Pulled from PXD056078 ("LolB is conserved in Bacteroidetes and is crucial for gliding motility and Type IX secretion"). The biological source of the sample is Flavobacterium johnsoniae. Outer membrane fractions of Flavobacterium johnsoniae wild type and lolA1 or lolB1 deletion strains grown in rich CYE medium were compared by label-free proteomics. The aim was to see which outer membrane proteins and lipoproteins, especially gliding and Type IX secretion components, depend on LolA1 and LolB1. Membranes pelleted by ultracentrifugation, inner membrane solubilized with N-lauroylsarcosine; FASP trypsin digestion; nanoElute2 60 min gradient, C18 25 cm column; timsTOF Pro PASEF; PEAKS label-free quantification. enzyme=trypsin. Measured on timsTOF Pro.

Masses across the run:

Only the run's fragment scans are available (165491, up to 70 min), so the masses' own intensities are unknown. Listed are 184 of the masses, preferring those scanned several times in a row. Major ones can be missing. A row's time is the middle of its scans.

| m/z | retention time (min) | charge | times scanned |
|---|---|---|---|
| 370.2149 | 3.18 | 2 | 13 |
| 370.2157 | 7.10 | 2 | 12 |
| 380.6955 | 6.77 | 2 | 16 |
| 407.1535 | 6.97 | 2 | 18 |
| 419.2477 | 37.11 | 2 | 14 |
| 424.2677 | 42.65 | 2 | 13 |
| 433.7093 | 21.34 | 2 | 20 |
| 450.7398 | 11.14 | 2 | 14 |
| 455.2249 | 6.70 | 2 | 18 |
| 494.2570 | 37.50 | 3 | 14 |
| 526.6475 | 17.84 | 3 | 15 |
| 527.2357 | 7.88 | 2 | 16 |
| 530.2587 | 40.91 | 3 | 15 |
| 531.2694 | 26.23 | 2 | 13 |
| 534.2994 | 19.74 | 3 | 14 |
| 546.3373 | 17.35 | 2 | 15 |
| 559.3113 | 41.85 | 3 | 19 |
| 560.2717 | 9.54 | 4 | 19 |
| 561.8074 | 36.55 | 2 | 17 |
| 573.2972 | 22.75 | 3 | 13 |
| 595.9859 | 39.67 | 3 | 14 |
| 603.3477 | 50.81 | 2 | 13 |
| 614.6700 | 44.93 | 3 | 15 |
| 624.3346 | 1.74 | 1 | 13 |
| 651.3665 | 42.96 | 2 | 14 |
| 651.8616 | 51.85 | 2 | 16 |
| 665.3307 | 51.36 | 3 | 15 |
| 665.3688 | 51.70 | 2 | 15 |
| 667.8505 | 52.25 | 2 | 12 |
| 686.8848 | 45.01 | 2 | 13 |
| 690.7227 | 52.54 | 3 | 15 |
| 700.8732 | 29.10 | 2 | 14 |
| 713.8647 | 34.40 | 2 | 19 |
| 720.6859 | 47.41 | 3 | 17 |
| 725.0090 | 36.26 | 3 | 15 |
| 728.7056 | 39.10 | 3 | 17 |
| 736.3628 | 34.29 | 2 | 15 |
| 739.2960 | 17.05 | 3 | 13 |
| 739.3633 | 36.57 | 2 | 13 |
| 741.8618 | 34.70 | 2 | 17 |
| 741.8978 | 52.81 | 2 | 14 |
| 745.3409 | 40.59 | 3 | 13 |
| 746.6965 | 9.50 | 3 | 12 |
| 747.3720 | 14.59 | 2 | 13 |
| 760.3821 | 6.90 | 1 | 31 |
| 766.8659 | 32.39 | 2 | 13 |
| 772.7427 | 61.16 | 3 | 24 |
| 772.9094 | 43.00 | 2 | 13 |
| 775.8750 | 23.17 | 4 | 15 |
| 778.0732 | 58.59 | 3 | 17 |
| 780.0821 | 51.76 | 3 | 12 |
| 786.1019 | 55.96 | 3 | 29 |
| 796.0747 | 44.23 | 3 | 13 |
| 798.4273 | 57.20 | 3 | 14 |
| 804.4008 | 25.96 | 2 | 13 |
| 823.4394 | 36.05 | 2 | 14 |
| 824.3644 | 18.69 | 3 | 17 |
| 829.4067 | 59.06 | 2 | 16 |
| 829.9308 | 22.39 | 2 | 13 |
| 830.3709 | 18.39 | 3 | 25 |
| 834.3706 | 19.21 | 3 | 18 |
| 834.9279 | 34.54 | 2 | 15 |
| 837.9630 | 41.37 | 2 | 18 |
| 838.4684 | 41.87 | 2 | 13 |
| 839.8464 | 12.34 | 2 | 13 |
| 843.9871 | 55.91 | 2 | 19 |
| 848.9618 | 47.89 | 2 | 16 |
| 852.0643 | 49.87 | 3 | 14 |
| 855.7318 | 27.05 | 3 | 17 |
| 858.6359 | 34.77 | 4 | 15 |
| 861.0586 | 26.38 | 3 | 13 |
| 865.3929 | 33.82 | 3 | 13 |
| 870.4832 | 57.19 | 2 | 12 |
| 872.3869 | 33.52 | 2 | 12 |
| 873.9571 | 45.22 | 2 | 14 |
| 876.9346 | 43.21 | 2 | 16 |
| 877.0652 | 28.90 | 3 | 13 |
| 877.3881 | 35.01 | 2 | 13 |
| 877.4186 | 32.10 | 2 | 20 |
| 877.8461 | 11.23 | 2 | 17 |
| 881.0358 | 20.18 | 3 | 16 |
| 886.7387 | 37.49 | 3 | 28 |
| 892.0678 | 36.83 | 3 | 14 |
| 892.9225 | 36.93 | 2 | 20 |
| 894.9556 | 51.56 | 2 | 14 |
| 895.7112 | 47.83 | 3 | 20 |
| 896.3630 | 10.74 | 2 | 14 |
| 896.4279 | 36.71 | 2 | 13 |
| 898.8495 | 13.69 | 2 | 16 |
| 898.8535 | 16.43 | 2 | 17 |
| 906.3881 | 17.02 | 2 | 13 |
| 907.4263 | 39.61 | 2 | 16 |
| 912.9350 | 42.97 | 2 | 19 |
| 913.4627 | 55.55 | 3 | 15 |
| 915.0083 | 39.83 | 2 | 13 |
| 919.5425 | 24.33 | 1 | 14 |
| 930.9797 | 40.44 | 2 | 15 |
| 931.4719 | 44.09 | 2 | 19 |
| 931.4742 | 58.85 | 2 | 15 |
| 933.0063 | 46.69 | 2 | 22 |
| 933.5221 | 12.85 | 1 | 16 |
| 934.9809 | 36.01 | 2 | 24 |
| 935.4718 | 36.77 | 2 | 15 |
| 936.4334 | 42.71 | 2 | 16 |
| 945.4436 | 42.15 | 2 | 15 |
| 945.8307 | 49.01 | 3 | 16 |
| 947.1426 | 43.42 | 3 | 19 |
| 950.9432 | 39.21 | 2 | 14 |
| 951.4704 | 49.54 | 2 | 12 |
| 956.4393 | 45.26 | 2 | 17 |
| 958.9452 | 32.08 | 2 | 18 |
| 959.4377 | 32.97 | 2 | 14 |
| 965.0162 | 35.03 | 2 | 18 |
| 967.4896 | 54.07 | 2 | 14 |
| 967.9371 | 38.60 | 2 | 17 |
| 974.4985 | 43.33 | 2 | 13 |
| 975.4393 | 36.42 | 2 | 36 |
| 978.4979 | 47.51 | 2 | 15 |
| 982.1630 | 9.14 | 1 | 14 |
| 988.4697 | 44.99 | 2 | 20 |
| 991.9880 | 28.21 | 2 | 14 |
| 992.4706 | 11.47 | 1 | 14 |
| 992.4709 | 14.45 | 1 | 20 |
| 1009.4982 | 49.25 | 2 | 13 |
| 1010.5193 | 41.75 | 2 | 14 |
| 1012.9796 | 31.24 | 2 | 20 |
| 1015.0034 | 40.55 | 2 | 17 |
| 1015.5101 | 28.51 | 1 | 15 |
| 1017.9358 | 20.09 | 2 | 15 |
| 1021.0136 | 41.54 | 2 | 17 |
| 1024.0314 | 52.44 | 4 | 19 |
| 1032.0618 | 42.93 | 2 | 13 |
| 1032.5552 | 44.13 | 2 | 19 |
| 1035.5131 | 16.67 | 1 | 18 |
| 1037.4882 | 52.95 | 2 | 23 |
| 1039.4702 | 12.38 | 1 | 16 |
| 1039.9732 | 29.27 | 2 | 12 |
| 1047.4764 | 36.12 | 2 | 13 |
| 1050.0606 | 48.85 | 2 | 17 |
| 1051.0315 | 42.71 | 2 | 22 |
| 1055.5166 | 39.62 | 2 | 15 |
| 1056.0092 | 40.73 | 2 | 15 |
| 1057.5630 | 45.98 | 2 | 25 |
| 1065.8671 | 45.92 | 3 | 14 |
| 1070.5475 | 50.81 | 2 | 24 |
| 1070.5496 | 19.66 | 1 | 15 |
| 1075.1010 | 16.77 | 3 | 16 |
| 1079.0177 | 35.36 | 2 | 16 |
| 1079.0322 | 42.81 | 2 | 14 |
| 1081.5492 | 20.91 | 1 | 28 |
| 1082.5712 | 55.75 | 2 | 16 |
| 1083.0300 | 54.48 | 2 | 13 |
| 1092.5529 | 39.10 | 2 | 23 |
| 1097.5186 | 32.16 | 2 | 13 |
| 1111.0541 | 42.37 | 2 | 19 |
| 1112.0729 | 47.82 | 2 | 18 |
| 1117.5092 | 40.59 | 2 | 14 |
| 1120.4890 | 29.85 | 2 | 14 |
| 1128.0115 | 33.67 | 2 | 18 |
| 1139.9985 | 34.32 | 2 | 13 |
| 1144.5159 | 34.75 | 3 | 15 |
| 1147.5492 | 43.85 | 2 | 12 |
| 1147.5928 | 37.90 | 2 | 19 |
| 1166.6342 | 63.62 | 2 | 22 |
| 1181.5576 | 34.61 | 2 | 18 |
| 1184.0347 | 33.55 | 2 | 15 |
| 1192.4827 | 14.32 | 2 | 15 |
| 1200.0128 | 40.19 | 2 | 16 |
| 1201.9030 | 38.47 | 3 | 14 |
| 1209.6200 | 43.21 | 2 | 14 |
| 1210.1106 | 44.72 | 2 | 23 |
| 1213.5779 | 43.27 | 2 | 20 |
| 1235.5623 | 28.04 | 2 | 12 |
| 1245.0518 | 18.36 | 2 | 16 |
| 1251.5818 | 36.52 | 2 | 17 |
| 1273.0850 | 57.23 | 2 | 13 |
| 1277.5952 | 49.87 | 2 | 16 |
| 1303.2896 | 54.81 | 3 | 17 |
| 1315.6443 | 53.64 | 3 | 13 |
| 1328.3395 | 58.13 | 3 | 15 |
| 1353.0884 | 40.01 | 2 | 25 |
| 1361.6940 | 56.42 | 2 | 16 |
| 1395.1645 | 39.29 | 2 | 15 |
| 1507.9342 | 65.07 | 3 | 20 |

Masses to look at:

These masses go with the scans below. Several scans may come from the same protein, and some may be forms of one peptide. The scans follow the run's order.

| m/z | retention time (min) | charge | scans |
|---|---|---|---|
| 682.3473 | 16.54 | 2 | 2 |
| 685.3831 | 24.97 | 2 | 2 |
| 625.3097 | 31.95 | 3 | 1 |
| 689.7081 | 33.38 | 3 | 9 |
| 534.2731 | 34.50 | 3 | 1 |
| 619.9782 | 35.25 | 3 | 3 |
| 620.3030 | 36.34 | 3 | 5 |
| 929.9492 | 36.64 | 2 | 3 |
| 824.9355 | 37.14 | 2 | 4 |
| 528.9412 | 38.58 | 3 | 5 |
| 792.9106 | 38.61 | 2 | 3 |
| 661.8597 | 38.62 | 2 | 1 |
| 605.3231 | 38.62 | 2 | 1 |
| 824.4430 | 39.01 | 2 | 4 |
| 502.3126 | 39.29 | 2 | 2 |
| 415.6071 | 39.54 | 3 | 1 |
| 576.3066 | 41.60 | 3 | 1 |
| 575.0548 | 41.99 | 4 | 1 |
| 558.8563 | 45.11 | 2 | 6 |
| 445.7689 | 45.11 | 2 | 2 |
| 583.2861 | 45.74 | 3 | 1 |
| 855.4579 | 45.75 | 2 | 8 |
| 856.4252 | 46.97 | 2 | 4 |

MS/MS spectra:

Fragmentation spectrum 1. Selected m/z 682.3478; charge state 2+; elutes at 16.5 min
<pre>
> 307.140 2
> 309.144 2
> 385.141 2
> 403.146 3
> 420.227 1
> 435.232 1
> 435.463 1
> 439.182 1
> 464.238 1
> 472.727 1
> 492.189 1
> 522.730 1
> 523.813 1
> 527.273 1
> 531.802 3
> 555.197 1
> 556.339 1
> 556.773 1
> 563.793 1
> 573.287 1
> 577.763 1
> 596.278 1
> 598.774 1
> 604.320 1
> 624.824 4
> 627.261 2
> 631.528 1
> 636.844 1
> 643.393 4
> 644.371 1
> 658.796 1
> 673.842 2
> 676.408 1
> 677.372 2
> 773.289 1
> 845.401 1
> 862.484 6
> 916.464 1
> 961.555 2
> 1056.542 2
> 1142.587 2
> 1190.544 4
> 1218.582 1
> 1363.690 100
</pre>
Peak assignments: 1363.690 parent, 862.484 y8, 624.824 y12(2+), 403.146 b4, 531.802 y10(2+), 677.372 y6, 385.141 b4-H2O, 961.555 y9, 673.842 parent-NH3(2+), 307.140 y2, 420.227 y3, 845.401 b9
Ranking:
- DGETVGKGTVIC[Carbamidomethyl]K [near certain, 99%]
Source protein: DNA-directed RNA polymerase subunit beta' (rpoC, A5FIJ4)

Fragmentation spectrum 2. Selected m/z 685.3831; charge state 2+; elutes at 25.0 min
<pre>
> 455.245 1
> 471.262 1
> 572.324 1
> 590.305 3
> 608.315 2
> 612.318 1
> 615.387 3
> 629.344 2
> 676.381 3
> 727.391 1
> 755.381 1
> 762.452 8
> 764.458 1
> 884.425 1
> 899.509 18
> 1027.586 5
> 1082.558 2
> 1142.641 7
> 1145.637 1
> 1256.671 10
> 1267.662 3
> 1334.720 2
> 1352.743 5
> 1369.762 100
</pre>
Peak assignments: 1369.762 parent, 899.509 y7, 1256.671 y10, 762.452 y6, 1142.641 y9, 590.305 b5-H2O, 615.387 y5, 676.381 parent-H2O(2+), 1082.558 b9, 608.315 b5, 884.425 b7, 755.381 b6, 471.262 b4, 727.391 a6
Ranking:
- INDKHFEVVIR [near certain, 99%]
Source protein: DNA-directed RNA polymerase subunit beta' (rpoC, A5FIJ4)

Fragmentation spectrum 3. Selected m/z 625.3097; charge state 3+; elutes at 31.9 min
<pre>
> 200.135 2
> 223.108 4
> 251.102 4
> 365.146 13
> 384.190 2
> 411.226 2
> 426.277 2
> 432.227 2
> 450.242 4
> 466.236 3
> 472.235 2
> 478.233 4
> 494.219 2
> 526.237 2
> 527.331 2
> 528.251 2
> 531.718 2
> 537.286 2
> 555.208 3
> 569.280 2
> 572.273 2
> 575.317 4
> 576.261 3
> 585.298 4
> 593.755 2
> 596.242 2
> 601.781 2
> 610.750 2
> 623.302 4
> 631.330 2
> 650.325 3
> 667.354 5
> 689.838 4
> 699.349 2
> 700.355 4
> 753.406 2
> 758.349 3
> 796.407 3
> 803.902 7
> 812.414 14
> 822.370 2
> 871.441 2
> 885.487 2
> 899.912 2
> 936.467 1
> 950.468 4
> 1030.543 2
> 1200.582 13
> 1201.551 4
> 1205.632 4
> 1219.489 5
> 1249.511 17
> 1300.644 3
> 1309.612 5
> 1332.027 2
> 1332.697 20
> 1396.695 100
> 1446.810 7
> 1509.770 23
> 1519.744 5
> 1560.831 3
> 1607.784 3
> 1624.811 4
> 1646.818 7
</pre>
Peak assignments: 1396.695 y13, 1509.770 y14, 1332.697 y13-CH4SO, 812.414 y15(2+), 365.146 b3, 1200.582 y11, 803.902 y15-NH3(2+), 478.233 b4, 223.108 a2, 251.102 b2, 689.838 y13-H2O(2+), 650.325 y12(2+), 576.261 y5, 528.251 y9-NH3(2+), 572.273 y10(2+), 822.370 y7
Ranking:
- SYNLPVGAHLM[Oxidation]VENGEK [near certain, 99%]
Source protein: DNA-directed RNA polymerase subunit beta' (rpoC, A5FIJ4)

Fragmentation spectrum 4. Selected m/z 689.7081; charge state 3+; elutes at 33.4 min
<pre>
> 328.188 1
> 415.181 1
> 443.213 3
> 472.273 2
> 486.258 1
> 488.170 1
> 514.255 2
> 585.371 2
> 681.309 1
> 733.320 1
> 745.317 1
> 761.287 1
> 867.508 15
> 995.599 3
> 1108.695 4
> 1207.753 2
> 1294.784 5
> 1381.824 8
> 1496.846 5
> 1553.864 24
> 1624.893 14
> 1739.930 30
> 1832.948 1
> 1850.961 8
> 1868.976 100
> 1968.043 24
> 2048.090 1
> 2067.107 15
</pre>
Peak assignments: 1868.976 y18, 1739.930 y17, 1968.043 y19, 1553.864 y15, 867.508 y8, 2067.107 parent, 1624.893 y16, 1381.824 y13, 1850.961 y18-H2O, 1496.846 y14, 1294.784 y12, 1108.695 y10, 995.599 y9, 443.213 b4, 514.255 b5, 1207.753 y11, 585.371 y5, 328.188 b3, 415.181 int. VEDA, 486.258 a5
Ranking:
- VVEDAGDSSVLKPGQIISPR [near certain, 99%]
Source protein: DNA-directed RNA polymerase subunit beta' (rpoC, A5FIJ4)

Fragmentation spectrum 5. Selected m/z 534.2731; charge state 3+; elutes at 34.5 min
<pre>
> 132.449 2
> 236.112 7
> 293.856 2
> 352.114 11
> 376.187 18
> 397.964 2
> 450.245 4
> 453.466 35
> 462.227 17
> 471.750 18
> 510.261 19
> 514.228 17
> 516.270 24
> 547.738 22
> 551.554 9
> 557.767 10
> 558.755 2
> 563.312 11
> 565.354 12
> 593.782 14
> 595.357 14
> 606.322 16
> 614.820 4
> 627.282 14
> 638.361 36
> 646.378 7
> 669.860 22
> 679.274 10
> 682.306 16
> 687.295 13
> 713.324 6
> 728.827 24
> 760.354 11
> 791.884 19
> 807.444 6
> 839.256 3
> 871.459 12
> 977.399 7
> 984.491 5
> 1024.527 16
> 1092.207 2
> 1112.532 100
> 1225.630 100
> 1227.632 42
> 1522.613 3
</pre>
Peak assignments: 1112.532 y9, 1225.630 y10, 669.860 y11(2+), 376.187 b3, 514.228 y4, 984.491 y8
Ranking:
- DFILQNDKLYGM[Oxidation]K [very likely, 90%]
Source protein: DNA-directed RNA polymerase subunit beta' (rpoC, A5FIJ4)

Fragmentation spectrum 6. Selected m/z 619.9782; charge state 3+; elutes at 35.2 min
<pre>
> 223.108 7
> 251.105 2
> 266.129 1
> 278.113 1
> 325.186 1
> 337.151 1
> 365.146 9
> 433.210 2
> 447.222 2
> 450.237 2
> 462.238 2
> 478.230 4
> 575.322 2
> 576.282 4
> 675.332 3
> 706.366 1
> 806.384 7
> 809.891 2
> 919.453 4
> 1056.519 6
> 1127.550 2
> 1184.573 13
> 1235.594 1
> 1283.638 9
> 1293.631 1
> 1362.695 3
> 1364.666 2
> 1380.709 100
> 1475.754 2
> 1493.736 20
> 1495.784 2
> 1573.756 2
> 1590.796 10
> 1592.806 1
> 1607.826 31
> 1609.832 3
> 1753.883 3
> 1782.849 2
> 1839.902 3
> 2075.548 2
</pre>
Against scan 3, this peptide measures about 15.99 Da lighter. The peaks in common include that scan's b2, b3 and b4. Moved by the same mass: scan 3's y7 to 806.384, y11 to 1184.573, y13 to 1380.709.
Peak assignments: 1380.709 y13, 1607.826 y15, 1184.573 y11, 1590.796 y15-NH3, 365.146 b3, 1283.638 y12, 806.384 y7, 223.108 a2, 1056.519 y9, 478.230 b4, 919.453 y8, 1362.695 y13-H2O, 675.332 y6, 1753.883 y16-NH3, 251.105 b2, 1127.550 y10, 450.237 a4, 447.222 y4, 1475.754 y14-H2O, 706.366 b13(2+), 278.113 int. YN, 337.151 a3, 325.186 int. NLP
Ranking:
- SYNLPVGAHLMVENGEK [near certain, 99%]
Source protein: DNA-directed RNA polymerase subunit beta' (rpoC, A5FIJ4)

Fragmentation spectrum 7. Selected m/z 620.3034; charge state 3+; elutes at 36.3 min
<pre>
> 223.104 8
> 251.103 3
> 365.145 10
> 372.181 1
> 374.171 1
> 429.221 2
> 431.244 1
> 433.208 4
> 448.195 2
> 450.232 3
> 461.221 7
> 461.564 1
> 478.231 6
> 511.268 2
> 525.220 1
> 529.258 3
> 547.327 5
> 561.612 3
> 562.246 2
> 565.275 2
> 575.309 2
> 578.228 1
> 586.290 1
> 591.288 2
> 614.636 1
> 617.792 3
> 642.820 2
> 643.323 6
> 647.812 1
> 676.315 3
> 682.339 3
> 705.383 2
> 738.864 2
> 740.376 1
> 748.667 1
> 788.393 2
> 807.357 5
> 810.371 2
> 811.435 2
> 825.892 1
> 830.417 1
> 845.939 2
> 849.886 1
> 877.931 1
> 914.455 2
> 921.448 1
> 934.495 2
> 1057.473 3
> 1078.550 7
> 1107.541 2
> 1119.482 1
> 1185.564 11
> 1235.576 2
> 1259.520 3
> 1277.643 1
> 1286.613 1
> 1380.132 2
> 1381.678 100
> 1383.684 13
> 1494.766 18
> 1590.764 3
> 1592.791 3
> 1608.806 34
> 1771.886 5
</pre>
Compared with scan 6, this peptide measures about 0.98 Da heavier. Recurring here: scan 6's b2, b3 and b4. Shifted by that mass: that scan's y6 to 676.315, y7 to 807.357, y11 to 1185.564, y13 to 1381.678, y15 to 1608.806.
Peak assignments: 1381.678 y13, 1608.806 y15, 1494.766 y14, 1185.564 y11, 365.145 b3, 223.104 a2, 478.231 b4, 807.357 y7, 1771.886 y16, 676.315 y6, 251.103 b2, 529.258 y9(2+), 682.339 y13-H2O(2+), 450.232 a4, 642.820 y12(2+), 614.636 parent-NH3(3+), 921.448 b9-H2O, 877.931 y16-NH3(2+)
Ranking:
- SYNLPVGAHLMVEN[Deamidated]GEK [very likely, 90%]
Source protein: DNA-directed RNA polymerase subunit beta' (rpoC, A5FIJ4)

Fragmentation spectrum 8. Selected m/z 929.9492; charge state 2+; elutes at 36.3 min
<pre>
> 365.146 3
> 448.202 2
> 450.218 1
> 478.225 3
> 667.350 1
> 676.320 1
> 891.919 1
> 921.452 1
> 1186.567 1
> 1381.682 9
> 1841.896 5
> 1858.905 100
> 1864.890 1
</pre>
The same neutral mass as scan 7, at another charge and at about the same time. The peaks in common include scan 7's b3, b4, y6 and y13.
Peak assignments: 1858.905 parent, 1381.682 y13, 478.225 b4, 365.146 b3, 448.202 y4, 676.320 y6, 921.452 parent-NH3(2+)
Ranking:
- SYNLPVGAHLMVEN[Deamidated]GEK [likely, 80%]
- none of these [long shot, 20%]
Source protein: DNA-directed RNA polymerase subunit beta' (rpoC, A5FIJ4), if the peptide is right

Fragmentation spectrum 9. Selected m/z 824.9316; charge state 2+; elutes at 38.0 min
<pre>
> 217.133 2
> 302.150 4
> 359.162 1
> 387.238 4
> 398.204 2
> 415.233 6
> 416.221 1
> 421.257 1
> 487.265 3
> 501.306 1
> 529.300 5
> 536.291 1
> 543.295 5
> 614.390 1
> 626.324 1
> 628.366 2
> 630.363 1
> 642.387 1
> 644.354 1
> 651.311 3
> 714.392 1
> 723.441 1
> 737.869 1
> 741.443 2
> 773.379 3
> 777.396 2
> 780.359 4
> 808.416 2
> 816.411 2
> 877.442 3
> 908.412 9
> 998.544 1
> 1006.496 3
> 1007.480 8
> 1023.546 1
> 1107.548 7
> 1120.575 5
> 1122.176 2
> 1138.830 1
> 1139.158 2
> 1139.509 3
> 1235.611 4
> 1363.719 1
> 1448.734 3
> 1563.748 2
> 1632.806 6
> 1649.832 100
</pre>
Peak assignments: 908.412 y7, 1007.480 y8, 1120.575 y9, 529.300 b5, 780.359 y6, 651.311 y5, 1448.734 y12, 816.411 parent-NH3(2+), 741.443 b7, 398.204 b4-H2O, 614.390 a6, 723.441 b7-H2O, 501.306 a5, 421.257 y3, 998.544 b9, 416.221 b4, 642.387 b6, 536.291 y4
Ranking:
- LSSQILVQEN[Deamidated]DFVR [near certain, 99%]
Source protein: DNA-directed RNA polymerase subunit beta' (rpoC, A5FIJ4)

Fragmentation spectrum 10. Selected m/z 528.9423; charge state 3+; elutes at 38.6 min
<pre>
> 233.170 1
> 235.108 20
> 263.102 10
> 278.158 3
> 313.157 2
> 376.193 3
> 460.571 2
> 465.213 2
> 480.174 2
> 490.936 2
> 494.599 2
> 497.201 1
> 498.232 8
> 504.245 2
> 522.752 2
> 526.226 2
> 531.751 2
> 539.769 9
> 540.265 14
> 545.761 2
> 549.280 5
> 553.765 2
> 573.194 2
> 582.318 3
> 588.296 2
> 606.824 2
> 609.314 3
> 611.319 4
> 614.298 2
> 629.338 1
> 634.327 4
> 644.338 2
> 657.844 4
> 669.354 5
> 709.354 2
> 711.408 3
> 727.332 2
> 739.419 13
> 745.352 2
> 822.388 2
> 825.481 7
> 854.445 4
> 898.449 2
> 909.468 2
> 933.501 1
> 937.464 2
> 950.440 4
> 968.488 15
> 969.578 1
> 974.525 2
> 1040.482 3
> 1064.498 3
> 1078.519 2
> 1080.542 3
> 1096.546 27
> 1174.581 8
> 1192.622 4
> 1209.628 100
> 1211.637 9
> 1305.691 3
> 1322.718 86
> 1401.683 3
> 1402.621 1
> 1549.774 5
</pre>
Against scan 5, this peptide measures about 15.99 Da lighter. Recurring here: that scan's b3. Moved by the same mass: scan 5's y4 to 498.232, y8 to 968.488, y9 to 1096.546, y10 to 1209.628.
Peak assignments: 1209.628 y10, 1322.718 y11, 1096.546 y9, 235.108 a2, 968.488 y8, 540.265 y9-NH3(2+), 739.419 y6, 263.102 b2, 539.769 y9-H2O(2+), 498.232 y4, 854.445 y7, 611.319 y5, 1192.622 y10-NH3, 1305.691 y11-NH3, 376.193 b3, 278.158 y2
Ranking:
- DFILQNDKLYGMK [near certain, 99%]
Source protein: DNA-directed RNA polymerase subunit beta' (rpoC, A5FIJ4)

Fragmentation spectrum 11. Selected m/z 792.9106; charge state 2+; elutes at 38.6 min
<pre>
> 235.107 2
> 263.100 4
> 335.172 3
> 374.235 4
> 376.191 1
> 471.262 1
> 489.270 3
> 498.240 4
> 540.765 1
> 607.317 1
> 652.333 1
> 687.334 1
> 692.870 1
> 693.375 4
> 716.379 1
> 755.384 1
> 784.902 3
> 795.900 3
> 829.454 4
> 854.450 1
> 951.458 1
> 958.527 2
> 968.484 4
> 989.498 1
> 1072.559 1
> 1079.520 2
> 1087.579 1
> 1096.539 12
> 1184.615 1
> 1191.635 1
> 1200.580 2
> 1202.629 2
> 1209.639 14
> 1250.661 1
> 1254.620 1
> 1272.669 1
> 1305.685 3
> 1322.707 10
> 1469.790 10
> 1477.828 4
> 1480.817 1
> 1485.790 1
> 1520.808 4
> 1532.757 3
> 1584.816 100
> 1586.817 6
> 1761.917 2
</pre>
Same neutral mass as scan 10, in a different charge state and at about the same time. The peaks in common include scan 10's b2, b3, y4, y7, y8, y9, y10 and y11.
Peak assignments: 1584.816 parent, 1209.639 y10, 1096.539 y9, 1469.790 y12, 1322.707 y11, 968.484 y8, 263.100 b2, 498.240 y4, 1305.685 y11-NH3, 335.172 y3, 489.270 b4, 1079.520 y9-NH3, 235.107 a2, 471.262 b4-H2O, 376.191 b3, 854.450 y7, 1191.635 y10-H2O, 1250.661 b10, 951.458 y8-NH3, 1087.579 b9
Ranking:
- DFILQNDKLYGMK [near certain, 99%]
Source protein: DNA-directed RNA polymerase subunit beta' (rpoC, A5FIJ4)

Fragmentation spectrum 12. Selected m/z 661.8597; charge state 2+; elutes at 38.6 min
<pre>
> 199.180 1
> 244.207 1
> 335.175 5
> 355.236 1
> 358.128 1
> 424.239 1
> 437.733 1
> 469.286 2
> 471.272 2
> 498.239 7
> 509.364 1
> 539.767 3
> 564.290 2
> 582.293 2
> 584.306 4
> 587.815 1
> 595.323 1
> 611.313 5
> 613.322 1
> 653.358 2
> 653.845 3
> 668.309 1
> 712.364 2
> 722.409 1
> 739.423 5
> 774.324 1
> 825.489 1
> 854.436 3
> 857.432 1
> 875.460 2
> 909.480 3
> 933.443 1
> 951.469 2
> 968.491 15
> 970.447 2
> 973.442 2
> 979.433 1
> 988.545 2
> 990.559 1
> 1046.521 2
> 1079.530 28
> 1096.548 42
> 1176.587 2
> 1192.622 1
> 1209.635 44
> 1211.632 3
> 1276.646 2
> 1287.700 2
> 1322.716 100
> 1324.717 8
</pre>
Compared with scan 10, the neutral mass is about 262.10 Da lighter. The peaks in common include scan 10's y4, y5, y6, y7, y8, y9 and y10.
Peak assignments: 1322.716 parent, 1209.635 y10, 1096.548 y9, 1079.530 y9-NH3, 968.491 y8, 498.239 y4, 611.313 y5, 335.175 y3, 739.423 y6, 584.306 b5, 854.436 y7, 539.767 y9-H2O(2+), 951.469 y8-NH3, 1176.587 b10, 653.358 parent-NH3(2+), 469.286 b4, 988.545 b8, 825.489 b7, 355.236 b3, 199.180 a2, 1192.622 y10-NH3
Ranking:
- ILQNDKLYGMK [near certain, 99%]
Source protein: DNA-directed RNA polymerase subunit beta' (rpoC, A5FIJ4)

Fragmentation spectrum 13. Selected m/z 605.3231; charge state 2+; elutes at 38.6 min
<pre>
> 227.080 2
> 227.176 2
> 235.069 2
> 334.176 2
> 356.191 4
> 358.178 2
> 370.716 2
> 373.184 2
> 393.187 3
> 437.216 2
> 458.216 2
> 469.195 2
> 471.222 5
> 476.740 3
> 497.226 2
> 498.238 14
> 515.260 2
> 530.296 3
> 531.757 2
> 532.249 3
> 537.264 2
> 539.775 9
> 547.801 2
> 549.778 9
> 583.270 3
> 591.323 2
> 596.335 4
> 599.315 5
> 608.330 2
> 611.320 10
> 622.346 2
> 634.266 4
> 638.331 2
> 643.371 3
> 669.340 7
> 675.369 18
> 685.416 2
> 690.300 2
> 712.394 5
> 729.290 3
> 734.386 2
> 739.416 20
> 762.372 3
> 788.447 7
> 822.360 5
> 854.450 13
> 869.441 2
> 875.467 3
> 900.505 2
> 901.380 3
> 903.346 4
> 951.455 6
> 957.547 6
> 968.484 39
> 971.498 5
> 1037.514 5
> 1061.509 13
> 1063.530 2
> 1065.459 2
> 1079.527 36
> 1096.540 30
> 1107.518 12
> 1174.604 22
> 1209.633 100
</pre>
Compared with scan 12, the neutral mass is about 113.07 Da lighter. The peaks in common include that scan's y4, y5, y6, y7, y8 and y9. Moved by the same mass: scan 12's b5 to 471.222 (b4 here), b8 to 875.467 (b7 here), b10 to 1063.530 (b9 here).
Peak assignments: 1209.633 parent, 968.484 y8, 1079.527 y9-NH3, 1096.540 y9, 739.416 y6, 498.238 y4, 854.450 y7, 611.320 y5, 539.775 y9-H2O(2+), 951.455 y8-NH3, 712.394 b6, 599.315 b5, 471.222 b4, 356.191 b3, 875.467 b7, 1063.530 b9, 334.176 int. LYG
Ranking:
- LQNDKLYGMK [near certain, 99%]
Source protein: DNA-directed RNA polymerase subunit beta' (rpoC, A5FIJ4)

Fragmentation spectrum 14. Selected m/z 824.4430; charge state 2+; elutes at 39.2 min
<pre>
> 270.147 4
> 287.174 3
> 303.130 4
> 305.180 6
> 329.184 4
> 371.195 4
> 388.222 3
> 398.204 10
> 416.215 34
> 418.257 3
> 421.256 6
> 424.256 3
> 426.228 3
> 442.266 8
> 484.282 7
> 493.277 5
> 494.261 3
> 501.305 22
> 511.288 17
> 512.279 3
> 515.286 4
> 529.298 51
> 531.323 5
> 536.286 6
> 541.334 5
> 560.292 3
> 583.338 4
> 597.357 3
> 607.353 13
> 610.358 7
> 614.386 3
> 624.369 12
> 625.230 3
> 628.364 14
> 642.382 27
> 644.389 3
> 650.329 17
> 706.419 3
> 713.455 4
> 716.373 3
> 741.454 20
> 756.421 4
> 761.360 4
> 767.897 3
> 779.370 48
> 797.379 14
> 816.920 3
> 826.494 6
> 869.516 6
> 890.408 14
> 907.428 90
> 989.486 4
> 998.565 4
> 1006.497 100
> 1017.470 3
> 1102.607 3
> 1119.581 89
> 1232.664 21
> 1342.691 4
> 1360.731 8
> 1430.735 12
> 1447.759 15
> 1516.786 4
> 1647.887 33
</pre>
Relative to scan 9, this peptide measures about 0.98 Da lighter. Recurring here: that scan's b4, b5, b6, b7, b9, y3 and y4. Shifted by that mass: that scan's y5 to 650.329, y6 to 779.370, y7 to 907.428, y8 to 1006.497, y9 to 1119.581.
Peak assignments: 1006.497 y8, 907.428 y7, 1119.581 y9, 529.298 b5, 779.370 y6, 416.215 b4, 642.382 b6, 501.305 a5, 1232.664 y10, 741.454 b7, 511.288 b5-H2O, 650.329 y5, 1447.759 y12, 890.408 y7-NH3, 1430.735 y12-NH3, 624.369 b6-H2O, 398.204 b4-H2O, 1360.731 y11, 442.266 int. SQIL, 421.256 y3, 536.286 y4, 869.516 b8, 761.360 y6-H2O, 713.455 a7, 1516.786 y13-H2O, 329.184 int. SQI, 303.130 int. SSQ, 270.147 b3-H2O, 998.565 b9, 767.897 y13(2+), 512.279 b5-NH3, 560.292 y9(2+), 614.386 a6, 388.222 a4
Ranking:
- LSSQILVQENDFVR [near certain, 99%]
Source protein: DNA-directed RNA polymerase subunit beta' (rpoC, A5FIJ4)

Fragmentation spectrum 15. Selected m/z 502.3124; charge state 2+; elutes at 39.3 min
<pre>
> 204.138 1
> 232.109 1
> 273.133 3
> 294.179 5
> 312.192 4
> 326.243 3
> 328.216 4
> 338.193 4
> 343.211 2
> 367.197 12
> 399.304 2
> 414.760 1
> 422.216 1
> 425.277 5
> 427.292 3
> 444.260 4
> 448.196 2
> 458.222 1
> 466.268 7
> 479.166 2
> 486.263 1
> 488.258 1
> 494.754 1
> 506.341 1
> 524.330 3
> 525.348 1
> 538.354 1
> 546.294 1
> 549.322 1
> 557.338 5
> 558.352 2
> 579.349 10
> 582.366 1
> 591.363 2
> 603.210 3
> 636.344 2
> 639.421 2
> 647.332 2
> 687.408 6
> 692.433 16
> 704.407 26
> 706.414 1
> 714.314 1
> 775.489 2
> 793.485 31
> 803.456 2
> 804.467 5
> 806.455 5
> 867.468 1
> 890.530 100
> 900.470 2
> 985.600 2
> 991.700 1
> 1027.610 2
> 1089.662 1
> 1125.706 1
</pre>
Peak assignments: 890.530 y8, 793.485 y7, 692.433 y6, 367.197 y3, 579.349 y5, 466.268 y4, 687.408 int. PTLLVY, 425.277 b4, 294.179 b3-H2O, 312.192 b3, 427.292 int. TLLV, 326.243 int. LLV, 538.354 b5, 204.138 y2
Ranking:
- IPTLLVYGK [near certain, 99%]
Source protein: DNA-directed RNA polymerase subunit beta' (rpoC, A5FIJ4)

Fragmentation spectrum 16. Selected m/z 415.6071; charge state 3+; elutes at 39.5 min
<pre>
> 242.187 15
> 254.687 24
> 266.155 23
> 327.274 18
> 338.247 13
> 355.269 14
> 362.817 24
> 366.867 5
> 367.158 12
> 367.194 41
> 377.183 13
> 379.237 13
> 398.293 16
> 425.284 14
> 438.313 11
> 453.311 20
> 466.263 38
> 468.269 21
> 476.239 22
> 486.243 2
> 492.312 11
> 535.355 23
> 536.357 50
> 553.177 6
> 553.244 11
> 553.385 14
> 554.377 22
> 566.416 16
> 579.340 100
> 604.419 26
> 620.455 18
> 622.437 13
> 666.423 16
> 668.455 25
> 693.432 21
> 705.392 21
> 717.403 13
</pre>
Against scan 15, this peptide measures about 241.19 Da heavier. Recurring here: scan 15's y3, y4 and y5.
Peak assignments: 579.340 y5, 367.194 y3, 466.263 y4, 535.355 b5-H2O, 327.274 a3, 242.187 b2, 355.269 b3, 338.247 b3-NH3
Ranking:
- KLIPTLLVYGK [near certain, 99%]
Source protein: DNA-directed RNA polymerase subunit beta' (rpoC, A5FIJ4)

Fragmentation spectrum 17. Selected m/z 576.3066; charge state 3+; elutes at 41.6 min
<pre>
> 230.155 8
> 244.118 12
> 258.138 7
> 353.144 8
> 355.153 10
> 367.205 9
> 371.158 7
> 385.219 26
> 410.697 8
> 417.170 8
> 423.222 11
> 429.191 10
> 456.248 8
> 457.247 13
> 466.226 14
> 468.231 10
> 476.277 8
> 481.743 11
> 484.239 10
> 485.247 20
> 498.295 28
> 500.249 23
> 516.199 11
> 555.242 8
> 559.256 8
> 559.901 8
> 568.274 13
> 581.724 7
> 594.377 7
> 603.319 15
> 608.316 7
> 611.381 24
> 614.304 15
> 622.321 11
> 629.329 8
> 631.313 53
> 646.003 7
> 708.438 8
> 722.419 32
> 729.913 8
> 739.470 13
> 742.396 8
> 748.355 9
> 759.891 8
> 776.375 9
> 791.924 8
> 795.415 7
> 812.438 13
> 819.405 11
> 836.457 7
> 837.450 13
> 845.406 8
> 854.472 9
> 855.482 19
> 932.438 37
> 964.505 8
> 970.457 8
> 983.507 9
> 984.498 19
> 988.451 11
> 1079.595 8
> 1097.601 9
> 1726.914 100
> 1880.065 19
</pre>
Peak assignments: 631.313 b6, 722.419 y6-NH3, 498.295 y4, 385.219 y3, 611.381 y5, 466.226 b5-H2O, 837.450 y7-NH3, 988.451 b9, 484.239 b5, 367.205 y3-H2O, 854.472 y7, 983.507 y8, 353.144 b4-H2O, 970.457 b9-H2O, 836.457 y7-H2O, 371.158 b4
Ranking:
- PGDTLFLEDQLIHTK [near certain, 99%]
Source protein: DNA-directed RNA polymerase subunit beta' (rpoC, A5FIJ4)

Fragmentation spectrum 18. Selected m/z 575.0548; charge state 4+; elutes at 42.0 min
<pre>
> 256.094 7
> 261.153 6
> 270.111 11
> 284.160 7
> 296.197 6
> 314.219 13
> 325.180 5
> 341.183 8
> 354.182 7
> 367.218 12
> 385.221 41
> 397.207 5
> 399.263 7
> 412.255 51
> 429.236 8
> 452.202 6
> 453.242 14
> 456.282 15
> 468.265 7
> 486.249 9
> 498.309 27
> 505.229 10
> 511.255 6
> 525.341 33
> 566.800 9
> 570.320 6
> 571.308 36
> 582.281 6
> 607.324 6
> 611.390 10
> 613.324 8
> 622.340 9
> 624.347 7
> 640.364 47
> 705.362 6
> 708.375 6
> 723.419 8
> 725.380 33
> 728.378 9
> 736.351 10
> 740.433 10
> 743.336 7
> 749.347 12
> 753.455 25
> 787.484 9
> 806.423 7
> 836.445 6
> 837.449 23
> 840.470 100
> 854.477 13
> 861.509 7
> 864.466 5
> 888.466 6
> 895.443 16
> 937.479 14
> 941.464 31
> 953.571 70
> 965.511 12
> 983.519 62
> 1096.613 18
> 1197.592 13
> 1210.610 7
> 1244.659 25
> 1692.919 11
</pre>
Relative to scan 17, the neutral mass is about 570.29 Da heavier. Shared peaks include scan 17's y3, y5, y7 and y8. Moved by the same mass: scan 17's b4 to 941.464 (b9 here).
Peak assignments: 983.519 y8, 385.221 y3, 571.308 b5, 725.380 b7, 941.464 b9, 498.309 y4, 837.449 y7-NH3, 1096.613 y9, 456.282 b4, 854.477 y7, 965.511 y8-H2O, 270.111 int. DPG, 505.229 int. FLED, 611.390 y5, 622.340 y10(2+), 613.324 y10-H2O(2+), 806.423 y14-H2O(2+)
Ranking:
- VKVEDPGDTLFLEDQLIHTK [near certain, 99%]
Source protein: DNA-directed RNA polymerase subunit beta' (rpoC, A5FIJ4)

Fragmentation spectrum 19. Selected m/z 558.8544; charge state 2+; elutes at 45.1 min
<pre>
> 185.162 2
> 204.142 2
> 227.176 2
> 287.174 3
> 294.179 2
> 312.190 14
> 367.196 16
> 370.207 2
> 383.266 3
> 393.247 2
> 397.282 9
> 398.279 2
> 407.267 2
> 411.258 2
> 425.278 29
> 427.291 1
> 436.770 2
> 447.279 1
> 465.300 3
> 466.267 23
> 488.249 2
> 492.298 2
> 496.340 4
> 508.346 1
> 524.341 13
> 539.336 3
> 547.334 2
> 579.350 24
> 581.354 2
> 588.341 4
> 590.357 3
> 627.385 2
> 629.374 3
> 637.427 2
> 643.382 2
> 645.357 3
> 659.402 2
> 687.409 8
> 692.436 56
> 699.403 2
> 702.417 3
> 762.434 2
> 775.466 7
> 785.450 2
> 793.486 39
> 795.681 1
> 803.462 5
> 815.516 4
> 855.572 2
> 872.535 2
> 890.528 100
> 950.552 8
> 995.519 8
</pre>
Relative to scan 15, this peptide measures about 113.08 Da heavier. Shared peaks include scan 15's y3, y4, y5, y6, y7 and y8. Shifted by that mass: that scan's b3 to 425.278 (b4 here).
Peak assignments: 890.528 y8, 692.436 y6, 793.486 y7, 425.278 b4, 579.350 y5, 466.267 y4, 367.196 y3, 312.190 int. IPT, 397.282 a4, 687.409 int. PTLLVY, 775.466 y7-H2O, 227.176 b2, 872.535 y8-H2O, 407.267 b4-H2O, 436.770 y8-H2O(2+), 427.291 int. TLLV
Ranking:
- LIPTLLVYGK [near certain, 99%]
Source protein: DNA-directed RNA polymerase subunit beta' (rpoC, A5FIJ4)

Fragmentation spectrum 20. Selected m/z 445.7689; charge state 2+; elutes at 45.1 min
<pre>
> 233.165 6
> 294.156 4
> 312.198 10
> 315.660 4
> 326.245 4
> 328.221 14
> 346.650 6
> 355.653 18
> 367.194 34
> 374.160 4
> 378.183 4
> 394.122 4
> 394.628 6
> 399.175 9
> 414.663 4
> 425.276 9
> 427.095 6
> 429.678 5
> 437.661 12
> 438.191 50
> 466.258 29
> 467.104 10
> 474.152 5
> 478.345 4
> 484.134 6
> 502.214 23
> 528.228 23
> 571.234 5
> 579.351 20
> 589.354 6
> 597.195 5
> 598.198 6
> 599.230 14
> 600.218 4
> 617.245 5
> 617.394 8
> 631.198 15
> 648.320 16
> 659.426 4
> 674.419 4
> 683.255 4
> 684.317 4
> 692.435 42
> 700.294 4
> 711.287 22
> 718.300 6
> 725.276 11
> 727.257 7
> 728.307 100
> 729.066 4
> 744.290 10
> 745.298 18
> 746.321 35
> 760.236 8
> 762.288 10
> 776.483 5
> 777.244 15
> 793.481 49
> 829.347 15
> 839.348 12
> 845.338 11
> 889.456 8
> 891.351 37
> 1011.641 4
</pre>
Against scan 15, this peptide measures about 113.09 Da lighter. The peaks in common include that scan's y3, y5, y6 and y7. Moved by the same mass: that scan's b5 to 425.276 (b4 here).
Peak assignments: 793.481 y7, 692.435 y6, 367.194 y3, 579.351 y5, 328.221 int. TLL, 425.276 b4, 326.245 int. LLV
Ranking:
- PTLLVYGK [near certain, 99%]
Source protein: DNA-directed RNA polymerase subunit beta' (rpoC, A5FIJ4)

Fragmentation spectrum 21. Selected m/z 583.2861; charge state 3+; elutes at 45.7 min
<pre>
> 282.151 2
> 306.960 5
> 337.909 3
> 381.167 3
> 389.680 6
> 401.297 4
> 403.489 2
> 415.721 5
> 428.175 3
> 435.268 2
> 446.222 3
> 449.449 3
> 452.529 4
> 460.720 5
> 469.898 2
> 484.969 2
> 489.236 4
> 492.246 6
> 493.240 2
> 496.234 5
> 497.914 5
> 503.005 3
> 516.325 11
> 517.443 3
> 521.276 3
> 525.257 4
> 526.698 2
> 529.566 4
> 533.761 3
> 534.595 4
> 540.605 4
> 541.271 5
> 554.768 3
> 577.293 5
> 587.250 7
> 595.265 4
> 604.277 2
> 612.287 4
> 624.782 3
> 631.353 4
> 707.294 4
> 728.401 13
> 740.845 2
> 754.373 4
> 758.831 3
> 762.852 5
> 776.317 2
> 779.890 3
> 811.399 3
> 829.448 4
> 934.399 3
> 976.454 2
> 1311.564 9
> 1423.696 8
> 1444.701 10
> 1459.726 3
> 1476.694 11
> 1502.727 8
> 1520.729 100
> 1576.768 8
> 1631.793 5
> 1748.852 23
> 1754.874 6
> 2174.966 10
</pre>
Peak assignments: 1520.729 y14, 728.401 y6, 516.325 y4, 1502.727 y14-H2O, 1423.696 y13, 577.293 parent-H2O(3+), 612.287 y11(2+), 631.353 y5, 829.448 y7, 540.605 y15(3+), 401.297 y3
Ranking:
- AGVPLSDGAITPDDILR plus a calcium ion in place of two protons (+37.947 Da), site not determined [toss-up, 40%]
- none of these [toss-up, 60%]
Source protein: DNA-directed RNA polymerase subunit beta' (rpoC, A5FIJ4), if the peptide is right

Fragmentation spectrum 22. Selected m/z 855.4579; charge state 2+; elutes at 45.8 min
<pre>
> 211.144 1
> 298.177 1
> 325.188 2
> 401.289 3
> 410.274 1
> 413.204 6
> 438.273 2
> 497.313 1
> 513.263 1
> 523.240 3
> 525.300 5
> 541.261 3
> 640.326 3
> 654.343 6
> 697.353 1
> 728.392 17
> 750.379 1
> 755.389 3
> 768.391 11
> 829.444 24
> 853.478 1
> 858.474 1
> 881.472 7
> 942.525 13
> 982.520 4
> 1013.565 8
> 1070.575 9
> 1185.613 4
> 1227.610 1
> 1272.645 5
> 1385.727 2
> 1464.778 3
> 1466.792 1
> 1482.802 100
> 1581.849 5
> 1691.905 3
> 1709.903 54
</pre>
Peak assignments: 1709.903 parent, 829.444 y7, 728.392 y6, 942.525 y8, 768.391 b9, 1070.575 y10, 1013.565 y9, 881.472 b10, 413.204 int. PLSD, 1272.645 y12, 1581.849 y15, 525.300 b6, 1185.613 y11, 982.520 b11, 1464.778 y14-H2O, 401.289 y3, 541.261 int. PLSDGA, 640.326 b7, 438.273 b5, 1385.727 y13, 325.188 b4, 697.353 b8, 750.379 b9-H2O, 410.274 a5, 853.478 a10, 211.144 int. PL, 298.177 int. PLS
Ranking:
- AGVPLSDGAITPDDILR [near certain, 99%]
Source protein: DNA-directed RNA polymerase subunit beta' (rpoC, A5FIJ4)

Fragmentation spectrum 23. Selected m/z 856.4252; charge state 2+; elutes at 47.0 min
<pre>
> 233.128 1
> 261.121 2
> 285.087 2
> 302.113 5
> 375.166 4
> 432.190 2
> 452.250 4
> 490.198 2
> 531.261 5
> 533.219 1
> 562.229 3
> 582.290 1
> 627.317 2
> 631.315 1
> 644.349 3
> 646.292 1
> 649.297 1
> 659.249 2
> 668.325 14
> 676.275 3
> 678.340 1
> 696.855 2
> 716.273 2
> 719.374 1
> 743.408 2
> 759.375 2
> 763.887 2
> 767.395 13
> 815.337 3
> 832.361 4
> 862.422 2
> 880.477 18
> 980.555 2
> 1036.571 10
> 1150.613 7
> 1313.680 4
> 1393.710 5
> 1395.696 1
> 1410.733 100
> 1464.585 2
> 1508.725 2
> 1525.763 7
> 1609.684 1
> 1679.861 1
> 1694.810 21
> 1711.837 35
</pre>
Peak assignments: 1410.733 y13, 1711.837 parent, 880.477 y8, 668.325 y6, 767.395 y7, 1036.571 y10, 1150.613 y11, 1525.763 y14, 1393.710 y13-NH3, 302.113 b2, 531.261 int. PYNGV, 832.361 b7, 375.166 int. PYN, 1313.680 y12, 452.250 y4, 562.229 b4, 815.337 b7-NH3, 676.275 b5, 716.273 b6-NH3, 432.190 int. PYNG, 490.198 int. DPYN, 659.249 b5-NH3, 696.855 y13-H2O(2+), 1508.725 b13
Ranking:
- WDPYNGVIVSEFTGK [near certain, 99%]
Source protein: DNA-directed RNA polymerase subunit beta' (rpoC, A5FIJ4)

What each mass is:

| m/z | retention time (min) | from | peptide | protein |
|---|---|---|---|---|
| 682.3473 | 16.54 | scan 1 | DGETVGKGTVIC[Carbamidomethyl]K | rpoC |
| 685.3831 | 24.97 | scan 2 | INDKHFEVVIR | rpoC |
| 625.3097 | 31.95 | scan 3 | SYNLPVGAHLM[Oxidation]VENGEK | rpoC |
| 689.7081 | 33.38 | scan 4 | VVEDAGDSSVLKPGQIISPR | rpoC |
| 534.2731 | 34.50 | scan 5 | DFILQNDKLYGM[Oxidation]K | rpoC |
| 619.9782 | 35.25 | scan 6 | SYNLPVGAHLMVENGEK | rpoC |
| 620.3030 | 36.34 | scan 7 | SYNLPVGAHLMVEN[Deamidated]GEK | rpoC |
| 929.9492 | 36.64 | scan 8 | SYNLPVGAHLMVEN[Deamidated]GEK (uncertain) | rpoC, if the peptide is right |
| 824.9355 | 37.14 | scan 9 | LSSQILVQEN[Deamidated]DFVR | rpoC |
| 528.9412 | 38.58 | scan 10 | DFILQNDKLYGMK | rpoC |
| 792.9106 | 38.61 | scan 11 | DFILQNDKLYGMK | rpoC |
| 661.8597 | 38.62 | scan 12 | ILQNDKLYGMK | rpoC |
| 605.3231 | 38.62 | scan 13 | LQNDKLYGMK | rpoC |
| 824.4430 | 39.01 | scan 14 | LSSQILVQENDFVR | rpoC |
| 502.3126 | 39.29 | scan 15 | IPTLLVYGK | rpoC |
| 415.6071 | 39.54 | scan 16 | KLIPTLLVYGK | rpoC |
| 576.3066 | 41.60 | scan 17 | PGDTLFLEDQLIHTK | rpoC |
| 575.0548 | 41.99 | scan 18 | VKVEDPGDTLFLEDQLIHTK | rpoC |
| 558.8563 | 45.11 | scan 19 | LIPTLLVYGK | rpoC |
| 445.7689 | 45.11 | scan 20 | PTLLVYGK | rpoC |
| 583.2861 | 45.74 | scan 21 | AGVPLSDGAITPDDILR + a calcium ion in place of two protons (+37.947 Da) (site open) (only a guess) | rpoC, if the peptide is right |
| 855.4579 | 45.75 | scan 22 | AGVPLSDGAITPDDILR | rpoC |
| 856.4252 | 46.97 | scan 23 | WDPYNGVIVSEFTGK | rpoC |

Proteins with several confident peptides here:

- Scans 1, 2, 3, 4, 5, 6, 7, 9, 10, 11, 12, 13, 14, 15, 16, 17, 18, 19, 20, 22 and 23: 16 peptides of DNA-directed RNA polymerase subunit beta' (rpoC, A5FIJ4). These scans cover residues 1027-1054, 1088-1098, 1105-1121, 1198-1228, 1254-1264 and 1270-1322 of its 1436 residues. Scans 8 and 21 may belong here too.